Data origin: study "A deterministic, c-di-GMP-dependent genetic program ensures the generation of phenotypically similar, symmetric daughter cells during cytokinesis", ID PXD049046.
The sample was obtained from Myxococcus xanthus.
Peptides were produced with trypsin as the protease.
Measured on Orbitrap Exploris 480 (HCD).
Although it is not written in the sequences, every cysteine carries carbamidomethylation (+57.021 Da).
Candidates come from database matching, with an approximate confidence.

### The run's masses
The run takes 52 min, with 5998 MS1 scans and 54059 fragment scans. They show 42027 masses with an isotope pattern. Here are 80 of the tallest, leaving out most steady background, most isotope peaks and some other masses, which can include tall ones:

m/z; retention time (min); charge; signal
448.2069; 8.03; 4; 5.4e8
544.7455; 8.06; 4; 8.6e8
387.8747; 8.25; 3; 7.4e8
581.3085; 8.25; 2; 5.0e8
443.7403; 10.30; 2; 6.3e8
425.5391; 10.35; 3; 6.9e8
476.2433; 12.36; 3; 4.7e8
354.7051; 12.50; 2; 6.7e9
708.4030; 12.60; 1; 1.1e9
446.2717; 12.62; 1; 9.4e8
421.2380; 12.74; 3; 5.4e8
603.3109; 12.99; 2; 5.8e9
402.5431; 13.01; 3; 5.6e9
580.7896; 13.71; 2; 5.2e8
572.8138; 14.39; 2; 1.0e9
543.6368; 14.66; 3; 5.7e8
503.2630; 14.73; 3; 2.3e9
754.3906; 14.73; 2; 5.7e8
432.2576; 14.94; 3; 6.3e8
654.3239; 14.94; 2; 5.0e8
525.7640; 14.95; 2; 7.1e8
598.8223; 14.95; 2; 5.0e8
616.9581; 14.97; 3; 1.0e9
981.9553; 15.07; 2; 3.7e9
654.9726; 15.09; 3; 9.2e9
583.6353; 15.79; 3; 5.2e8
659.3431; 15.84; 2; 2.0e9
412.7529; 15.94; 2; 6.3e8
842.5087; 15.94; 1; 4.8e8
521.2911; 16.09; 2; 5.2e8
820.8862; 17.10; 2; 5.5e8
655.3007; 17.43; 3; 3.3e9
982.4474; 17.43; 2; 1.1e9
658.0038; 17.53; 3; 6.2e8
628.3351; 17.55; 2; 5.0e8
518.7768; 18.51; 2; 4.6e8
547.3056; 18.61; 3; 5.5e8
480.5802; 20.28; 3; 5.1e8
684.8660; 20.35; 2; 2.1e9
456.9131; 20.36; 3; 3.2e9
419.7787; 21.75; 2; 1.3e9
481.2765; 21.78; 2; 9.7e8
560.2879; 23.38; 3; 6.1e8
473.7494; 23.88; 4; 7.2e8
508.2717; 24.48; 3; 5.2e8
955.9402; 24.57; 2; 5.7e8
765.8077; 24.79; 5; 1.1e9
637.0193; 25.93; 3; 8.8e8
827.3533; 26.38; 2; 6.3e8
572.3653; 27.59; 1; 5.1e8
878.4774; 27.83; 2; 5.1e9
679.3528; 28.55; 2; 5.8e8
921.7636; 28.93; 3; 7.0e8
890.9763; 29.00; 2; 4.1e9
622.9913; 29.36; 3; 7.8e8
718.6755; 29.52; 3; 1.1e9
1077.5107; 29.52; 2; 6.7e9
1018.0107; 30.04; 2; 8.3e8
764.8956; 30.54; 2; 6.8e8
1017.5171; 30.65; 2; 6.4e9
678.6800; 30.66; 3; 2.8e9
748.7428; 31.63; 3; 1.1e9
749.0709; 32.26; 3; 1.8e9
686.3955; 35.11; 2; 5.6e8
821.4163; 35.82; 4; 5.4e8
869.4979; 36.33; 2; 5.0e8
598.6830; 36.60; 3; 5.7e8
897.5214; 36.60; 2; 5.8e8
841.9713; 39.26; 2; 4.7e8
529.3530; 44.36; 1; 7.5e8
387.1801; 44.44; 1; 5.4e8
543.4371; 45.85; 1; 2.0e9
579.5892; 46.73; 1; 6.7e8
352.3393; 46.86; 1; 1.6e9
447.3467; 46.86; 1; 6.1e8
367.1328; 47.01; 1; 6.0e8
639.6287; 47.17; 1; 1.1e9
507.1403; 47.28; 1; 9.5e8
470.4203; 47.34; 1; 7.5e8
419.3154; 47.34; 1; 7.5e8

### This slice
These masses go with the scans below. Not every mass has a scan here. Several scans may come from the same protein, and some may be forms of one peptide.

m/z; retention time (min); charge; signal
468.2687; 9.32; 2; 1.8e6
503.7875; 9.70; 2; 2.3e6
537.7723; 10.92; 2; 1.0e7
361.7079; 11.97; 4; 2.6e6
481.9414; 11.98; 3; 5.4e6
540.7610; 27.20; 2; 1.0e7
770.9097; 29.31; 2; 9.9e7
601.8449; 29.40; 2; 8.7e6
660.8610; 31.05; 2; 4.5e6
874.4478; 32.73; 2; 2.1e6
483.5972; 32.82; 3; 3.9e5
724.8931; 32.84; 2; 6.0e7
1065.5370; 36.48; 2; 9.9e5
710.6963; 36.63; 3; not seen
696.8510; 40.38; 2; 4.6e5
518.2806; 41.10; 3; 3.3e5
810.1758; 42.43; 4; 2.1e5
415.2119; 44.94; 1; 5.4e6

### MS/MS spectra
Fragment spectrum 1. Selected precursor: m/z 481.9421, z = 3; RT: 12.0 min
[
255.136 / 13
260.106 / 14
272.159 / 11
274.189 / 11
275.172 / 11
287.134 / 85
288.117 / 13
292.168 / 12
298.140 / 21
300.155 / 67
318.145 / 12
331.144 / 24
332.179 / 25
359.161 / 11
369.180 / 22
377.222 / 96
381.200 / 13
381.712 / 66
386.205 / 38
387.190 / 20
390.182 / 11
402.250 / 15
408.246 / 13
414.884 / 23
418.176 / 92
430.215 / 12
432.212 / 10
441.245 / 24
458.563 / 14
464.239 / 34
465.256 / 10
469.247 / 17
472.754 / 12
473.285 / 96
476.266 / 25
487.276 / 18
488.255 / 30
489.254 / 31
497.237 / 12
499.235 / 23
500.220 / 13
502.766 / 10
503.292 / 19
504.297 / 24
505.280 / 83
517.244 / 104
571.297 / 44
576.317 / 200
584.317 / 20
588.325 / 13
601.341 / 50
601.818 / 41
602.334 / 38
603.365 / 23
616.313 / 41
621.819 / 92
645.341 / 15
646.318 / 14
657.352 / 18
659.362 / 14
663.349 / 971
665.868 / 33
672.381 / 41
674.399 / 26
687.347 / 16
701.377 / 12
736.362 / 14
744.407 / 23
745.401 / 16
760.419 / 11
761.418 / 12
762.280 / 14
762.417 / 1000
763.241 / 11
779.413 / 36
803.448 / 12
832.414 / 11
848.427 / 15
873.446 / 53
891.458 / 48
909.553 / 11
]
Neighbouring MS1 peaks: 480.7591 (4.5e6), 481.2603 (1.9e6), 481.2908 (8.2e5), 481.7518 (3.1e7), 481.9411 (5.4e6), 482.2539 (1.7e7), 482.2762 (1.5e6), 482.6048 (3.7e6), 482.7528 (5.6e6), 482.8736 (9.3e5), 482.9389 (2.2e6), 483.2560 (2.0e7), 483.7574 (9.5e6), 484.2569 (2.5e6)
Putative peptide: LKKELCAQAQVR (confidence 90%)
From: Serine-threonine protein kinase (MXAN_1088, Q1DDC5)
Annotated peaks: 274.189 = y2, 402.250 = y3, 473.285 = y4, 476.266 = precursor-NH3+++, 584.317 = y5-NH3, 601.341 = y5, 601.818 = y10++, 657.352 = y11-NH3++, 665.868 = y11++, 672.381 = y6, 832.414 = y7
Likely co-fragmented peptide: AEVSAQMVK, charge 2, m/z 481.75; its peaks: 300.155 = b3, 377.222 = y3, 387.190 = b4, 505.280 = y4, 576.317 = y5, 663.349 = y6, 762.417 = y7, 891.458 = y8

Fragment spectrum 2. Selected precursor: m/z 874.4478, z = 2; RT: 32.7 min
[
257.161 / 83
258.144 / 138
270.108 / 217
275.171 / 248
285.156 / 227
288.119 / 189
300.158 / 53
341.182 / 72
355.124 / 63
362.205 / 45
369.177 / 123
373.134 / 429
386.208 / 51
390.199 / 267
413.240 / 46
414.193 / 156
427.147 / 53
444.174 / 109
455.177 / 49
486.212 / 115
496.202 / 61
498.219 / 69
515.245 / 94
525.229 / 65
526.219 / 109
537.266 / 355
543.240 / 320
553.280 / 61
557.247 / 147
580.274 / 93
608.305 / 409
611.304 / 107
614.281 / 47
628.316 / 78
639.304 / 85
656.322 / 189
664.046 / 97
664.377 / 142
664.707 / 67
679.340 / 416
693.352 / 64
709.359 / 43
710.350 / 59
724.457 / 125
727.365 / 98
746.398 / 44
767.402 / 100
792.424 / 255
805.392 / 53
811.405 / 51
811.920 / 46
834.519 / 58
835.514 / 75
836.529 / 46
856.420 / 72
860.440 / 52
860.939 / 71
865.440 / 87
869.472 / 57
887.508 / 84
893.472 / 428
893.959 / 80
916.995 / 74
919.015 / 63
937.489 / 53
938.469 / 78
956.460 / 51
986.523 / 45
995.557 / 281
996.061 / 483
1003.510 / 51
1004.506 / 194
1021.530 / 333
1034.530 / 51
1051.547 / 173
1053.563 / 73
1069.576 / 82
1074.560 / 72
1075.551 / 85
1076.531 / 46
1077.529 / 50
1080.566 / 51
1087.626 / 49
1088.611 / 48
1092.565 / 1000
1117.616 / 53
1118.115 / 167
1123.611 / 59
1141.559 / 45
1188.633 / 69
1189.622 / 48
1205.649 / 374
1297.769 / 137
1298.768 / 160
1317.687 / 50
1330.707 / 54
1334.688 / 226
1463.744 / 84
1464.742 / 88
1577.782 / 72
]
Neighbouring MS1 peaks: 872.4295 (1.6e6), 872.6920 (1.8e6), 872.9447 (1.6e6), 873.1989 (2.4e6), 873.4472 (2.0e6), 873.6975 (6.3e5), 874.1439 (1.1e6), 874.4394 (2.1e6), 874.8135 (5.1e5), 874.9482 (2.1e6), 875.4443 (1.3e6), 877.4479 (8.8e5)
Putative peptide: AVNEEIAQTLAAFDQK (confidence 99%)
From: adenosine deaminase (BHS09_07510, A0AAE6FXB9)
Annotated peaks: 257.161 = a3, 258.144 = y2-NH3, 275.171 = y2, 285.156 = b3, 355.124 = internal NEE-H2O, 373.134 = internal NEE, 390.199 = y3, 414.193 = b4, 515.245 = a5, 525.229 = b5-H2O, 526.219 = b5-NH3, 537.266 = y4, 543.240 = b5, 608.305 = y5, 639.304 = b6-NH3, 656.322 = b6, 679.340 = y6, 709.359 = b7-H2O, 727.365 = b7, 792.424 = y7, 865.440 = precursor-H2O++, 893.472 = y8, 956.460 = b9, 1003.510 = y9-H2O, 1004.506 = y9-NH3, 1021.530 = y9, 1051.547 = b10-H2O, 1074.560 = y10-H2O, 1075.551 = y10-NH3, 1092.565 = y10, 1188.633 = y11-NH3, 1205.649 = y11, 1334.688 = y12, 1463.744 = y13, 1464.742 = y13 M+1, 1577.782 = y14

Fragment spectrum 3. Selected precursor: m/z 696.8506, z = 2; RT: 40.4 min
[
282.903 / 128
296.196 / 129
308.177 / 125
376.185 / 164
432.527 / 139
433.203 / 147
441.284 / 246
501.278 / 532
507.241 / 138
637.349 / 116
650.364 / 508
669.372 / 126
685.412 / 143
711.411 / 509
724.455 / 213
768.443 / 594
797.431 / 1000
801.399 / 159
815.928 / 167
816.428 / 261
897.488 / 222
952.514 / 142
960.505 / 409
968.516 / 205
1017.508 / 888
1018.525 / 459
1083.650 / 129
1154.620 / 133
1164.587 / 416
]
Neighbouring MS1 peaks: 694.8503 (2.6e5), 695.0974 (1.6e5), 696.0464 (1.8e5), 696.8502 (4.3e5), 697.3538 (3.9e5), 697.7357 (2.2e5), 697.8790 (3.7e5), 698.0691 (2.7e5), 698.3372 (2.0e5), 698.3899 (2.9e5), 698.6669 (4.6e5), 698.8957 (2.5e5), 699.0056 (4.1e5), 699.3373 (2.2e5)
Putative peptide: DIFGYFSFLQR (confidence 99%)
From: Serine-threonine protein kinase (MXAN_1088, Q1DDC5)
Annotated peaks: 376.185 = b3, 433.203 = b4, 650.364 = y5, 797.431 = y6, 960.505 = y7, 1017.508 = y8, 1164.587 = y9

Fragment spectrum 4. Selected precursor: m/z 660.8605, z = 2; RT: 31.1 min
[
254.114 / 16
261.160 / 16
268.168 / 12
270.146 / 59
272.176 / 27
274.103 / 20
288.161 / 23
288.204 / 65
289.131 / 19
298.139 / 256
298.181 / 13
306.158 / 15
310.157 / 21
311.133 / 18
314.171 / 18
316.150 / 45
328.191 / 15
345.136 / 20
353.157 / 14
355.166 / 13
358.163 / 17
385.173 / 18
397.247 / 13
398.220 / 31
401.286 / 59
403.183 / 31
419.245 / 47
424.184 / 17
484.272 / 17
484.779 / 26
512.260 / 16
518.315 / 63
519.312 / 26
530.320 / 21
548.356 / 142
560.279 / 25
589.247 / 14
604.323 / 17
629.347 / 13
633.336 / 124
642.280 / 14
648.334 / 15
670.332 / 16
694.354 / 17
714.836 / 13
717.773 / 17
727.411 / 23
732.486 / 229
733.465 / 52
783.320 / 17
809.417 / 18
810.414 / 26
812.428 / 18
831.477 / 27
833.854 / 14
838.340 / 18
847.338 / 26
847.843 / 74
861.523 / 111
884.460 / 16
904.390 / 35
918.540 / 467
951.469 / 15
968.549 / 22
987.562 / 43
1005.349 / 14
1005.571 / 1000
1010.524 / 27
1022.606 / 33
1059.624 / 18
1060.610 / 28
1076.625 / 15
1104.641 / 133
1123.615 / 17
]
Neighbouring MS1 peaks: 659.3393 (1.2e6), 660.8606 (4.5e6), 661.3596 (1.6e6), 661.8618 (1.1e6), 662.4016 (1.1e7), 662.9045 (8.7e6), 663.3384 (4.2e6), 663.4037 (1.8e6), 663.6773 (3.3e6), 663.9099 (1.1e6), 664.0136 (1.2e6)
Putative peptide: DTVSGEALFILR (confidence 99%)
From: Serine-threonine protein kinase (MXAN_1088, Q1DDC5)
Annotated peaks: 261.160 = internal LF, 274.103 = internal SGE, 288.204 = y2, 298.139 = b3-H2O, 314.171 = internal EAL, 316.150 = b3, 385.173 = b4-H2O, 401.286 = y3, 403.183 = b4, 548.356 = y4, 589.247 = b6, 642.280 = b7-H2O, 861.523 = y7, 918.540 = y8, 987.562 = y9-H2O, 1005.571 = y9, 1104.641 = y10

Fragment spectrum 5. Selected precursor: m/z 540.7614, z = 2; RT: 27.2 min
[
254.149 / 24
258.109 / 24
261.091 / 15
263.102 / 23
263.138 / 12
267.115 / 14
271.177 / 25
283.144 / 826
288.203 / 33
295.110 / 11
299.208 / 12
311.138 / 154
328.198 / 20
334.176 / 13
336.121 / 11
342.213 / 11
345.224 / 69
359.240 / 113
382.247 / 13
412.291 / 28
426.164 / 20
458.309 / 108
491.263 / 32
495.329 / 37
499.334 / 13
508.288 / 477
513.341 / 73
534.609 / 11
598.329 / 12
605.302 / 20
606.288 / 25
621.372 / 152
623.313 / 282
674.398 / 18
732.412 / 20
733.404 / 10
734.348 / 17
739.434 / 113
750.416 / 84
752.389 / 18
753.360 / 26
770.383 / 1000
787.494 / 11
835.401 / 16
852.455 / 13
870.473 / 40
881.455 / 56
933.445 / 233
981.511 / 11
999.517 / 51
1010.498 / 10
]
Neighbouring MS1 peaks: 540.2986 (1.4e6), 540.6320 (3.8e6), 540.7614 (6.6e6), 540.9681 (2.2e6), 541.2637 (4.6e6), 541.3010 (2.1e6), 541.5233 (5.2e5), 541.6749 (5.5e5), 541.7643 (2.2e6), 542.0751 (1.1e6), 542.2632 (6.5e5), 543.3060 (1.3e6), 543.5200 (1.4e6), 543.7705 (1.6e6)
Putative peptide: FYFDYGLR (confidence 99%)
From: adenosine deaminase (BHS09_07510, A0AAE6FXB9)
Annotated peaks: 263.102 = internal FD, 271.177 = y2-NH3, 283.144 = a2, 288.203 = y2, 311.138 = b2, 328.198 = y3-NH3, 334.176 = internal YGL, 336.121 = internal DYG, 345.224 = y3, 426.164 = internal YFD, 491.263 = y4-NH3, 508.288 = y4, 605.302 = y5-H2O, 606.288 = y5-NH3, 623.313 = y5, 753.360 = y6-NH3, 770.383 = y6, 933.445 = y7
Likely co-fragmented peptide: KGIITPEMEYVALR, charge 3, m/z 540.63; its peaks: 299.208 = b3, 359.240 = y3, 412.291 = b4, 458.309 = y4, 513.341 = b5, 621.372 = y5, 739.434 = b7, 750.416 = y6, 870.473 = b8, 881.455 = y7, 999.517 = b9, 1010.498 = y8

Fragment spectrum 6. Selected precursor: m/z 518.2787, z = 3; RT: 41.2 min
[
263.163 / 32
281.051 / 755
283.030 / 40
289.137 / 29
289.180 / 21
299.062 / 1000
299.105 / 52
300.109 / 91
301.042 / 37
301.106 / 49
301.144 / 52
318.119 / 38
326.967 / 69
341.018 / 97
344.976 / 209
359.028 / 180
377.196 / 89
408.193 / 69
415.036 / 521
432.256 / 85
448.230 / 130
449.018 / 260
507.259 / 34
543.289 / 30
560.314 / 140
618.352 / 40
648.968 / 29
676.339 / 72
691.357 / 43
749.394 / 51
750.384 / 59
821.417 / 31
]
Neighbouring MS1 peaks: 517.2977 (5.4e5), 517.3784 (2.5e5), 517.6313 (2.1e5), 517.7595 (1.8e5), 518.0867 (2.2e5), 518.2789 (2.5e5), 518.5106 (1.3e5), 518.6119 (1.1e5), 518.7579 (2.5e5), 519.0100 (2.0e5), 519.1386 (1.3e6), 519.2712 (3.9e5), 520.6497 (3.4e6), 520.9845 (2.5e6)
Putative peptide: PYFVLELMQGSLR (confidence 90%)
From: Serine-threonine protein kinase (MXAN_1088, Q1DDC5)
Annotated peaks: 408.193 = b3, 432.256 = y4, 507.259 = b4, 543.289 = y5-NH3, 560.314 = y5, 691.357 = y6, 749.394 = b6

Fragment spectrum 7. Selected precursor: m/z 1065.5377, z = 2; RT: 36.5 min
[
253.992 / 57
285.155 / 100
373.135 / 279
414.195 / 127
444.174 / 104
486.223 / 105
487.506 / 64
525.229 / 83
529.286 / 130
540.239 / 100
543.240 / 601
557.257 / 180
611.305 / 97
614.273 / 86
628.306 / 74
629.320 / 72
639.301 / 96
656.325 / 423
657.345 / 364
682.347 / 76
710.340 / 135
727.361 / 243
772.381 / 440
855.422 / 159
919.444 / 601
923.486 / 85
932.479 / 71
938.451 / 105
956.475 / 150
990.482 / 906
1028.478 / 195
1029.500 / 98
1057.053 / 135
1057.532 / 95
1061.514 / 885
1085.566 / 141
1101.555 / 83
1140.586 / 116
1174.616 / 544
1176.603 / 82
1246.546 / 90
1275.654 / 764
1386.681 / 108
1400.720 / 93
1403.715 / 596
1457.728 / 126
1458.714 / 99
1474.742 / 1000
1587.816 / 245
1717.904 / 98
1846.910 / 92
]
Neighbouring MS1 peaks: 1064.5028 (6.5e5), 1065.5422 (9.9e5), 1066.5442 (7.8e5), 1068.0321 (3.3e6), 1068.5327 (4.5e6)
Against scan 2, this peptide measures about 382.18 Da heavier. Recurring here: scan 2's b3, b4, b5, b6, b7 and b9. Moved by the same mass: scan 2's y2 to 657.345 (y3 here), y3 to 772.381 (y4 here), y4 to 919.444 (y5 here), y5 to 990.482 (y6 here), y6 to 1061.514 (y7 here).
Putative peptide: AVNEEIAQTLAAFDQK(bio)R (confidence 90%)
From: adenosine deaminase (BHS09_07510, A0AAE6FXB9)
Annotated peaks: 285.155 = b3, 373.135 = internal NEE, 414.195 = b4, 525.229 = b5-H2O, 529.286 = y2, 543.240 = b5, 629.320 = y9-H2O++, 639.301 = b6-NH3, 656.325 = b6, 657.345 = y3, 710.340 = b7-NH3, 727.361 = b7, 772.381 = y4, 855.422 = b8, 919.444 = y5, 938.451 = b9-H2O, 956.475 = b9, 990.482 = y6, 1061.514 = y7, 1140.586 = b11, 1174.616 = y8, 1275.654 = y9, 1386.681 = y10-NH3, 1403.715 = y10, 1457.728 = y11-NH3, 1474.742 = y11, 1587.816 = y12

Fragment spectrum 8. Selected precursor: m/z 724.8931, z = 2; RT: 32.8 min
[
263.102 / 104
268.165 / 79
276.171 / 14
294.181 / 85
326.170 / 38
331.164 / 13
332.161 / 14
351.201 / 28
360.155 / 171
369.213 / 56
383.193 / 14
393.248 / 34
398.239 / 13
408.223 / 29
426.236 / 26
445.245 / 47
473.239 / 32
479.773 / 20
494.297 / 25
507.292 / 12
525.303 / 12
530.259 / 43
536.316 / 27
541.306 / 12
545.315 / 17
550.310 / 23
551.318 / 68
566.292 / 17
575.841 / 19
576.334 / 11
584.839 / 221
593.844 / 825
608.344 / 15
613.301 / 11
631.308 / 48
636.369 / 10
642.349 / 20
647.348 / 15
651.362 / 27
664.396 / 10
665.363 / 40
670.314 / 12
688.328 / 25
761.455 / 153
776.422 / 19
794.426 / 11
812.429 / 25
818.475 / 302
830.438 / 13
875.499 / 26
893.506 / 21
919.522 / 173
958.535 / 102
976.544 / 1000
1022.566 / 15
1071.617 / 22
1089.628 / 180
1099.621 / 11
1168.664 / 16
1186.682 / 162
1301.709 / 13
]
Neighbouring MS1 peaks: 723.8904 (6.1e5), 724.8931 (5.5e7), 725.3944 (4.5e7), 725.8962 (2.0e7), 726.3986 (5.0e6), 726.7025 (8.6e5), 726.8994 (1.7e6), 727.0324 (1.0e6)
Putative peptide: FDPIGTGPLGTVFK (confidence 99%)
From: Serine-threonine protein kinase (MXAN_1088, Q1DDC5)
Annotated peaks: 263.102 = b2, 268.165 = internal PIG, 276.171 = y2-H2O, 294.181 = y2, 326.170 = internal DPI, 332.161 = a3, 360.155 = b3, 369.213 = internal PIGT, 383.193 = internal DPIG, 393.248 = y3, 426.236 = internal PIGTG, 445.245 = a4, 473.239 = b4, 479.773 = y10-H2O++, 494.297 = y4, 530.259 = b5, 536.316 = y11-H2O++, 545.315 = y11++, 551.318 = y5, 584.839 = y12-H2O++, 593.844 = y12++, 613.301 = b6-H2O, 631.308 = b6, 642.349 = y13-H2O++, 651.362 = y13++, 664.396 = y6, 670.314 = b7-H2O, 688.328 = b7, 761.455 = y7, 818.475 = y8, 919.522 = y9, 958.535 = y10-H2O, 976.544 = y10, 1071.617 = y11-H2O, 1089.628 = y11, 1168.664 = y12-H2O, 1186.682 = y12, 1301.709 = y13

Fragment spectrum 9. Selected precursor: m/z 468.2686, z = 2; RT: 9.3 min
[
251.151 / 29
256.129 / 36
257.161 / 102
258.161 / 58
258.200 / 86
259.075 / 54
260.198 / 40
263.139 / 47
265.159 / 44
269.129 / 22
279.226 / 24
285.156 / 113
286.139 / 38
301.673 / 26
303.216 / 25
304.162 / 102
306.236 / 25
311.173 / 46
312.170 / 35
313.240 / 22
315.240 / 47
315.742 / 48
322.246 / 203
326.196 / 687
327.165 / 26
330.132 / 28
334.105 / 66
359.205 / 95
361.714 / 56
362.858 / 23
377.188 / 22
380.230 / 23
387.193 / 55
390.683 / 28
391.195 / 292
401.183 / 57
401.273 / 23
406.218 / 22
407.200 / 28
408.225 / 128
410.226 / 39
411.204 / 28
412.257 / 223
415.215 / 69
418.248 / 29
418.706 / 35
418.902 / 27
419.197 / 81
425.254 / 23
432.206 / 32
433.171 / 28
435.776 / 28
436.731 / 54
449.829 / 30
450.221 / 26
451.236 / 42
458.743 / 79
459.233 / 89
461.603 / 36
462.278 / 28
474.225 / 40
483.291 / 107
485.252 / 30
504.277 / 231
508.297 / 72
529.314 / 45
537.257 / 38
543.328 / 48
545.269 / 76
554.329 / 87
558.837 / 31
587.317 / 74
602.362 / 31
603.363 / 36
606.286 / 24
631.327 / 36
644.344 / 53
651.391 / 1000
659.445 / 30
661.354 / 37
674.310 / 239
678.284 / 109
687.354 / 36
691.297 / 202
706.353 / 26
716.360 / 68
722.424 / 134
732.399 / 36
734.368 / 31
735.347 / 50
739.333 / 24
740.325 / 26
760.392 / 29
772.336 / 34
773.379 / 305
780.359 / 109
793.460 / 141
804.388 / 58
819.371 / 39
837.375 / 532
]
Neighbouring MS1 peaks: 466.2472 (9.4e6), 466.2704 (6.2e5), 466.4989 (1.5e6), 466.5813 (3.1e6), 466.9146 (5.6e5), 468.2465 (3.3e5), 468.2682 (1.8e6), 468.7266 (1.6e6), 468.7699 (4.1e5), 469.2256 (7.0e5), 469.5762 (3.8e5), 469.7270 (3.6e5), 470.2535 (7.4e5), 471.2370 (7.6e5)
Putative peptide: AAAAPAAPAPK (confidence 99%)
From: Serine-threonine protein kinase (MXAN_1088, Q1DDC5)
Annotated peaks: 257.161 = a4, 285.156 = b4, 311.173 = internal AAAP, 326.196 = y7++, 361.714 = y8++, 408.225 = internal PAAPA, 412.257 = y4, 483.291 = y5, 554.329 = y6, 651.391 = y7, 722.424 = y8, 793.460 = y9

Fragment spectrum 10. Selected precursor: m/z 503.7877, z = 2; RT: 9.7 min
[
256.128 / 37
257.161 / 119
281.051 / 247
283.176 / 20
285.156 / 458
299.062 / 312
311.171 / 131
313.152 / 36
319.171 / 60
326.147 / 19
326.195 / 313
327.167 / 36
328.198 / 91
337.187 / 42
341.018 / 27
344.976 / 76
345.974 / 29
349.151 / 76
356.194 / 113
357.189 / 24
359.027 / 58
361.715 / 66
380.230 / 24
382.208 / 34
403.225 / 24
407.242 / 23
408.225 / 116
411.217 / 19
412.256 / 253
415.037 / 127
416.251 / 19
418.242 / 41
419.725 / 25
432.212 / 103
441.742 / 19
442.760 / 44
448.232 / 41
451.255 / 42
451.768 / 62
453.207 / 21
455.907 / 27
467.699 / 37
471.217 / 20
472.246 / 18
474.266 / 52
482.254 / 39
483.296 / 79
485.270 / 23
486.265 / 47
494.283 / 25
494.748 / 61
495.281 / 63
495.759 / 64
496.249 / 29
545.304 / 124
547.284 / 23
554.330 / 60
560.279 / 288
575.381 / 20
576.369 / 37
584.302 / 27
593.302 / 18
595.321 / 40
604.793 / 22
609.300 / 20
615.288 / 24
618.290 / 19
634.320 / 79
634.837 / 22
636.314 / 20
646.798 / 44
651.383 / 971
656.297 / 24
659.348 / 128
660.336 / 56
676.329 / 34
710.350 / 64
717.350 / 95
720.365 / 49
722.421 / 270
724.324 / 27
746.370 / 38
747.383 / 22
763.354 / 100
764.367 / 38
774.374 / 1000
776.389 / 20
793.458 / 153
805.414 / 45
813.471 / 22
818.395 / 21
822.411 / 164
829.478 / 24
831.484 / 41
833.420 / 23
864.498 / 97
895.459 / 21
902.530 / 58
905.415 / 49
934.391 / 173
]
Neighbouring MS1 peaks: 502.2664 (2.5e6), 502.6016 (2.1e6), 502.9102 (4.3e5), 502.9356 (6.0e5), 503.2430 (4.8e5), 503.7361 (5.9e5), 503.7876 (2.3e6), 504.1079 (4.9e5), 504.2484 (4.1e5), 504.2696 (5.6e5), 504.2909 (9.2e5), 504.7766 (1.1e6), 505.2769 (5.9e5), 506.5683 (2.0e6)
Relative to scan 9, the neutral mass is about 71.04 Da heavier. Shared peaks include scan 9's y4, y5, y6, y7, y7++, y8, y8++ and y9.
Putative peptide: AAAAAPAAPAPK (confidence 99%)
From: Serine-threonine protein kinase (MXAN_1088, Q1DDC5)
Annotated peaks: 257.161 = a4, 285.156 = b4, 311.171 = internal AAAP, 326.195 = y7++, 328.198 = a5, 337.187 = internal PAAP, 356.194 = b5, 361.715 = y8++, 408.225 = internal PAAPA, 412.256 = y4, 483.296 = y5, 554.330 = y6, 595.321 = b8, 651.383 = y7, 722.421 = y8, 793.458 = y9, 864.498 = y10

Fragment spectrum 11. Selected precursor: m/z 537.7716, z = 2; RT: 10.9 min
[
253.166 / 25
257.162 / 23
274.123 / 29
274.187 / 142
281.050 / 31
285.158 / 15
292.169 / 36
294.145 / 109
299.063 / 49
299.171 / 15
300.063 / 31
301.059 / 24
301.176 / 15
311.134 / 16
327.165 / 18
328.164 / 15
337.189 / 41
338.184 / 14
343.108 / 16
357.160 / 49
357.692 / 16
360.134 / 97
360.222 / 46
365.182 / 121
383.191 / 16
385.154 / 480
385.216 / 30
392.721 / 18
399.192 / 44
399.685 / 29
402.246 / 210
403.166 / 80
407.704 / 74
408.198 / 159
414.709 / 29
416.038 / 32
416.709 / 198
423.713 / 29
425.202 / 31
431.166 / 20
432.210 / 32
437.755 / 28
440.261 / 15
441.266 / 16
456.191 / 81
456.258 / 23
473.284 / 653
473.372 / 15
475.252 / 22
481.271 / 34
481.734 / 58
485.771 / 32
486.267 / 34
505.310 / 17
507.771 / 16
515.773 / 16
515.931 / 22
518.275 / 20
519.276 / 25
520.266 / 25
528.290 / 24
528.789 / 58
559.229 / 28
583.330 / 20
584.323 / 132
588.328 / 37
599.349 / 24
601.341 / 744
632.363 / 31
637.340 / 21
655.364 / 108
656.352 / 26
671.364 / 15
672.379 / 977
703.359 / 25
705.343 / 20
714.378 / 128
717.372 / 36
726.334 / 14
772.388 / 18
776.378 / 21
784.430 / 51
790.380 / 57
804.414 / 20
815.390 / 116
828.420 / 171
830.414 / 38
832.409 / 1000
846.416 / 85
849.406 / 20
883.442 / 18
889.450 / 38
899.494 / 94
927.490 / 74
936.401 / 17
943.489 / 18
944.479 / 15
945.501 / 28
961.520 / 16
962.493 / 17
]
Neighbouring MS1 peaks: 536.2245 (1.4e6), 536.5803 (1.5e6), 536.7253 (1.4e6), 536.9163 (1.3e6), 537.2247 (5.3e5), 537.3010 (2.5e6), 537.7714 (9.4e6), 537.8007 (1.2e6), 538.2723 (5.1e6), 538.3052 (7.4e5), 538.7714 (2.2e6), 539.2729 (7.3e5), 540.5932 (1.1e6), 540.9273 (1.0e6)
Against scan 1, this peptide measures about 369.28 Da lighter. The peaks in common include that scan's y2, y3, y4, y5, y6 and y7.
Putative peptide: ELCAQAQVR (confidence 99%)
From: Serine-threonine protein kinase (MXAN_1088, Q1DDC5)
Annotated peaks: 257.162 = y2-NH3, 274.123 = internal LC, 274.187 = y2, 299.171 = internal AQV, 301.176 = y5++, 328.164 = internal QAQ, 360.134 = internal CAQ, 385.154 = b3-H2O, 385.216 = y3-NH3, 402.246 = y3, 403.166 = b3, 408.198 = y7-NH3++, 416.709 = y7++, 456.191 = b4-H2O, 456.258 = y4-NH3, 473.284 = y4, 601.341 = y5, 672.379 = y6, 815.390 = y7-NH3, 832.409 = y7, 945.501 = y8
Likely co-fragmented peptide: LRSEIDNVK, charge 2, m/z 537.30; its peaks: 360.222 = y3, 475.252 = y4, 486.267 = b4, 599.349 = b5, 714.378 = b6, 804.414 = y7, 828.420 = b7, 927.490 = b8

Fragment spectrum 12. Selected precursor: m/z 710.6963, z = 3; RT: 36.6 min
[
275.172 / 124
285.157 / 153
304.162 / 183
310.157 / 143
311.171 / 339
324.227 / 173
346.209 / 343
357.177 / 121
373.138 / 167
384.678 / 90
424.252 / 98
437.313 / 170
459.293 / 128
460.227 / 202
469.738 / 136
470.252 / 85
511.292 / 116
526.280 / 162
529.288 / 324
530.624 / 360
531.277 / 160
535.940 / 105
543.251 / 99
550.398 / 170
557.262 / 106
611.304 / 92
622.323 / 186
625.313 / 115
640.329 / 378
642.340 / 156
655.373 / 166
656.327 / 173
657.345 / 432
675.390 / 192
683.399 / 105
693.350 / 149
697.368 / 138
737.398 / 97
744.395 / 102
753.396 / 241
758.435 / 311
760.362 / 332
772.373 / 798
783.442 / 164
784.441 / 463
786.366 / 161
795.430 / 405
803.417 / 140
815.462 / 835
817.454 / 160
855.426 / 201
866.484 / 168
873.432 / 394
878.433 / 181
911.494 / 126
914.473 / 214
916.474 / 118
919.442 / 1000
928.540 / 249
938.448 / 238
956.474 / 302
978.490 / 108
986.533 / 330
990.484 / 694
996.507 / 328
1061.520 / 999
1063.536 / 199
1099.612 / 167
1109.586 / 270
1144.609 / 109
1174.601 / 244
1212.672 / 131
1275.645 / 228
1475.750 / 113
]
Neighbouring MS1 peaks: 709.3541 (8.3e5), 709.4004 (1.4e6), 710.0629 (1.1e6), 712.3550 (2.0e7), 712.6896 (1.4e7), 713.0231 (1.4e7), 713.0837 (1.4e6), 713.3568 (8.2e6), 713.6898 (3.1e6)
Same neutral mass as scan 7, in a different charge state and at about the same time. The peaks in common include that scan's y2, y3, y4, y5, y6, y7, y8 and y9.
Putative peptide: AVNEEIAQTLAAFDQK(bio)R (confidence 90%)
From: adenosine deaminase (BHS09_07510, A0AAE6FXB9)
Annotated peaks: 285.157 = b3, 373.138 = internal NEE, 460.227 = y5++, 529.288 = y2, 543.251 = b5, 640.329 = y3-NH3, 656.327 = b6, 657.345 = y3, 693.350 = y10-H2O++, 772.373 = y4, 855.426 = b8, 914.473 = y14-H2O++, 919.442 = y5, 938.448 = b9-H2O, 956.474 = b9, 978.490 = b16++, 990.484 = y6, 1061.520 = y7, 1174.601 = y8, 1275.645 = y9

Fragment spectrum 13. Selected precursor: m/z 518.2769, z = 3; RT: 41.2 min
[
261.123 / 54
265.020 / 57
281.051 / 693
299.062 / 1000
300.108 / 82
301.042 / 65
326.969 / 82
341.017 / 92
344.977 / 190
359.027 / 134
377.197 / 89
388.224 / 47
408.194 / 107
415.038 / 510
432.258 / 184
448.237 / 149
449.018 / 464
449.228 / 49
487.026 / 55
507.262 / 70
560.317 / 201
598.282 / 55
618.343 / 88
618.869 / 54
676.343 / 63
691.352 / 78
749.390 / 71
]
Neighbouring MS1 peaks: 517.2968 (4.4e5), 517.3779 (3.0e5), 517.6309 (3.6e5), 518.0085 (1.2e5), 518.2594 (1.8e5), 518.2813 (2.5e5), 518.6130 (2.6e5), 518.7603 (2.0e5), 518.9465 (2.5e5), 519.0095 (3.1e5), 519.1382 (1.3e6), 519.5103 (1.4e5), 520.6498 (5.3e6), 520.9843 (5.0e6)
Same precursor as scan 6 and at about the same time. Recurring here: scan 6's b3, b4, b6, y4, y5 and y6.
Putative peptide: PYFVLELMQGSLR (confidence 99%)
From: Serine-threonine protein kinase (MXAN_1088, Q1DDC5)
Annotated peaks: 261.123 = b2, 408.194 = b3, 432.258 = y4, 507.262 = b4, 560.317 = y5, 691.352 = y6, 749.390 = b6

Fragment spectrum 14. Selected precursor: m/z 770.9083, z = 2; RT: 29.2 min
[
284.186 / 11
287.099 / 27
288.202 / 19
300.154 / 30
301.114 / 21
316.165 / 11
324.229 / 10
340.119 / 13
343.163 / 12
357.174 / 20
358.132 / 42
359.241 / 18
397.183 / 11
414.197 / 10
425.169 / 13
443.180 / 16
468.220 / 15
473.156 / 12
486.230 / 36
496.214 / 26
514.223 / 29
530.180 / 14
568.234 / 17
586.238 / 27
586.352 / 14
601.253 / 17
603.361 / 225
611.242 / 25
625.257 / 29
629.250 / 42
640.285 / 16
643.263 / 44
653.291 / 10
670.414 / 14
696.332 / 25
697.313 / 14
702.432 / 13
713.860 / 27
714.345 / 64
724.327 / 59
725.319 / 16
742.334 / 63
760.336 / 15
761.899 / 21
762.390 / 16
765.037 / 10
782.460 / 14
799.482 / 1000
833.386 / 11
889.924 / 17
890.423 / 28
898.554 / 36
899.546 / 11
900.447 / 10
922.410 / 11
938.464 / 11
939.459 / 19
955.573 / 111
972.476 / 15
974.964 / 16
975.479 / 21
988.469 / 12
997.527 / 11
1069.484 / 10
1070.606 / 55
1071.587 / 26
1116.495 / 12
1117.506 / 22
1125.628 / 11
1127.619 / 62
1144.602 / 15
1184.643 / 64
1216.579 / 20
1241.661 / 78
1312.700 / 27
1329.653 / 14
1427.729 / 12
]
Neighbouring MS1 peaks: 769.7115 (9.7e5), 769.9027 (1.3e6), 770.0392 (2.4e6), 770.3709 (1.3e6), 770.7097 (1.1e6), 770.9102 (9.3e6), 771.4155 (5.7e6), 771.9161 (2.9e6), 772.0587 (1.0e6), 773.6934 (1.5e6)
Putative peptide: LDAGGGN(deam)GVPVPFALR (confidence 99%)
From: Serine-threonine protein kinase (MXAN_1088, Q1DDC5)
Annotated peaks: 287.099 = internal GGGN(deam), 288.202 = y2, 300.154 = b3, 301.114 = internal DAGG, 316.165 = internal PFA, 357.174 = b4, 359.241 = y3, 414.197 = b5, 568.234 = b7-H2O, 586.238 = b7, 603.361 = y5, 625.257 = b8-H2O, 643.263 = b8, 702.432 = y6, 714.345 = a9, 724.327 = b9-H2O, 725.319 = b9-NH3, 742.334 = b9, 761.899 = precursor-H2O++, 762.390 = precursor-NH3++, 782.460 = y7-NH3, 799.482 = y7, 898.554 = y8, 938.464 = b11, 955.573 = y9, 1070.606 = y10, 1127.619 = y11, 1184.643 = y12, 1241.661 = y13, 1312.700 = y14, 1427.729 = y15

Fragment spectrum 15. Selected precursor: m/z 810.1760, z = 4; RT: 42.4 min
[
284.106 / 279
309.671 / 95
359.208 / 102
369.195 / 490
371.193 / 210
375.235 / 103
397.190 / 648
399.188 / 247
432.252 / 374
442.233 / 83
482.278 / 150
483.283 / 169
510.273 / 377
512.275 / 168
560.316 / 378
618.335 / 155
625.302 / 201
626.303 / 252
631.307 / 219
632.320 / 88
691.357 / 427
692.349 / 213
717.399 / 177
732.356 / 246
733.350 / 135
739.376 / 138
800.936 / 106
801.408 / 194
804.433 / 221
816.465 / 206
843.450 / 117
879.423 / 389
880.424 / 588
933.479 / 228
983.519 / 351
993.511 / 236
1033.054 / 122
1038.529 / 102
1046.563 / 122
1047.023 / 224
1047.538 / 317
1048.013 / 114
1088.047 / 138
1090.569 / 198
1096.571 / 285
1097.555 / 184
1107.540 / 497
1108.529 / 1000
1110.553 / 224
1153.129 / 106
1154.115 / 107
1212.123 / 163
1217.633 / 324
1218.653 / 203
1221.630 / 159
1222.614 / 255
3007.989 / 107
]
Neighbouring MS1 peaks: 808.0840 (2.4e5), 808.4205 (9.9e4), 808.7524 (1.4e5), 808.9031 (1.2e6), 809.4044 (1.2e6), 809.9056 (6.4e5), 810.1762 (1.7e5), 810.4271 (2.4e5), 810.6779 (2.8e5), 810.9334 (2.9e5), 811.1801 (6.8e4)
Against scan 6, this peptide measures about 1684.86 Da heavier. Recurring here: scan 6's y4, y5 and y6.
Putative peptide: HPGVVQVVDQNVDAARPYFVLELMQGSLR (confidence 99%)
From: Serine-threonine protein kinase (MXAN_1088, Q1DDC5)
Annotated peaks: 309.671 = b6++, 359.208 = b7++, 375.235 = y3, 432.252 = y4, 442.233 = internal QVVD, 560.316 = y5, 618.335 = b6, 691.357 = y6, 717.399 = b7, 804.433 = y7, 816.465 = b8, 843.450 = b16++, 933.479 = y8, 983.519 = y17++, 1033.054 = y18++, 1038.529 = b19-NH3++, 1046.563 = y9, 1047.023 = b19++, 1088.047 = b20-NH3++, 1096.571 = b20++, 1153.129 = b21++, 1154.115 = y20++, 1217.633 = b22++

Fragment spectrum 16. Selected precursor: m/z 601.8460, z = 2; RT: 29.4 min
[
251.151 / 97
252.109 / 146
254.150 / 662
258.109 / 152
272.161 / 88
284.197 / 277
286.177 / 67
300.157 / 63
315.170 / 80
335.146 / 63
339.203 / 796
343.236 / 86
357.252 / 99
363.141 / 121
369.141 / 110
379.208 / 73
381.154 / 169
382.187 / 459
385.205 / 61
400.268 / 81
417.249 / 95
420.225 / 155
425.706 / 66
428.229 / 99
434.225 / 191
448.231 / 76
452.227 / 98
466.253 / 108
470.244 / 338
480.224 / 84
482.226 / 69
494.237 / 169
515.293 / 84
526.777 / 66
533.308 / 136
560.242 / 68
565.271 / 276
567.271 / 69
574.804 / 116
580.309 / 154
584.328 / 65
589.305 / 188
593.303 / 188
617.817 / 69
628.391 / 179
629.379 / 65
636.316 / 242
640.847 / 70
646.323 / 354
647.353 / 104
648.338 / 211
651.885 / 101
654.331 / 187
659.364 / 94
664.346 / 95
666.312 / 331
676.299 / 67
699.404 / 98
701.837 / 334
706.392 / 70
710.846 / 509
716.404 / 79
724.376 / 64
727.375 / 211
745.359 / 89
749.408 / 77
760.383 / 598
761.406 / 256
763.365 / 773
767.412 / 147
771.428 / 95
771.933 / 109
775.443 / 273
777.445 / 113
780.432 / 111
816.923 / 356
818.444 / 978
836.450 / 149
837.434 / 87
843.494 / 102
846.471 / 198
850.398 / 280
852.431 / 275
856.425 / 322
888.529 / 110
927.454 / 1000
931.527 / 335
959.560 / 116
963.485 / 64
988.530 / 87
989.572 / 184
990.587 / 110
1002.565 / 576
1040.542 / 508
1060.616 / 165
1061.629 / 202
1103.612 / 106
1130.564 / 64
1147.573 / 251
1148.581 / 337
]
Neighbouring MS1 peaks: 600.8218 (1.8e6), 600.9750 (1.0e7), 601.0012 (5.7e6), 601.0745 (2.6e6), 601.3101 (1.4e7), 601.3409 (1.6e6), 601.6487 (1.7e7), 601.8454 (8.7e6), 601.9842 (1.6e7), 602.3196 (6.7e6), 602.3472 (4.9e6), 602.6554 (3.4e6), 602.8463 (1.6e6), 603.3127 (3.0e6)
Putative peptide: VTALGLDICLK (confidence 99%)
From: Serine-threonine protein kinase (MXAN_1088, Q1DDC5)
Annotated peaks: 254.150 = b3-H2O, 272.161 = b3, 420.225 = y3, 533.308 = y4, 648.338 = y5, 818.444 = y7, 931.527 = y8, 1002.565 = y9, 1103.612 = y10
Likely co-fragmented peptide: AIPIQMPSLSPTMTEGK, charge 3, m/z 600.98; its peaks: 434.225 = y4, 666.312 = y6, 763.365 = y7, 850.398 = y8, 963.485 = y9, 1147.573 = y11

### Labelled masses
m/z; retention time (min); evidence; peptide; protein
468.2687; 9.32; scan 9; AAAAPAAPAPK; Serine-threonine protein kinase (Q1DDC5)
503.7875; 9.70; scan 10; AAAAAPAAPAPK; Serine-threonine protein kinase (Q1DDC5)
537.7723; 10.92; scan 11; ELCAQAQVR; Serine-threonine protein kinase (Q1DDC5)
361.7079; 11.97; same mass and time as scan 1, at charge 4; LKKELCAQAQVR; Serine-threonine protein kinase (Q1DDC5)
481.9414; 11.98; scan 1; LKKELCAQAQVR; Serine-threonine protein kinase (Q1DDC5)
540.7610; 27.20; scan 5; FYFDYGLR; adenosine deaminase (A0AAE6FXB9)
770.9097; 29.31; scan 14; LDAGGGN(deam)GVPVPFALR; Serine-threonine protein kinase (Q1DDC5)
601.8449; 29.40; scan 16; VTALGLDICLK; Serine-threonine protein kinase (Q1DDC5)
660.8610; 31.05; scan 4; DTVSGEALFILR; Serine-threonine protein kinase (Q1DDC5)
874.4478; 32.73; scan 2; AVNEEIAQTLAAFDQK; adenosine deaminase (A0AAE6FXB9)
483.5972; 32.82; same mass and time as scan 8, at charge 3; FDPIGTGPLGTVFK; Serine-threonine protein kinase (Q1DDC5)
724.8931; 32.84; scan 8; FDPIGTGPLGTVFK; Serine-threonine protein kinase (Q1DDC5)
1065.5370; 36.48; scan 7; AVNEEIAQTLAAFDQK(bio)R; adenosine deaminase (A0AAE6FXB9)
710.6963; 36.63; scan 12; AVNEEIAQTLAAFDQK(bio)R; adenosine deaminase (A0AAE6FXB9)
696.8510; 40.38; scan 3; DIFGYFSFLQR; Serine-threonine protein kinase (Q1DDC5)
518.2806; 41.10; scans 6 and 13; PYFVLELMQGSLR; Serine-threonine protein kinase (Q1DDC5)
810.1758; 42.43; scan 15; HPGVVQVVDQNVDAARPYFVLELMQGSLR; Serine-threonine protein kinase (Q1DDC5)
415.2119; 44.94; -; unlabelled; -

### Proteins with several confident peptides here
- Scans 1, 3, 4, 6, 8, 9, 10, 11, 13, 14, 15 and 16: 11 peptides of Serine-threonine protein kinase (MXAN_1088, Q1DDC5). These scans cover residues 9-20, 220-231, 242-255, 258-268, 272-282, 289-329 and 332-347 of its 516 residues.
- Scans 2, 5, 7 and 12: 3 peptides of adenosine deaminase (BHS09_07510, A0AAE6FXB9). These scans cover residues 299-306 and 363-379 of its 386 residues.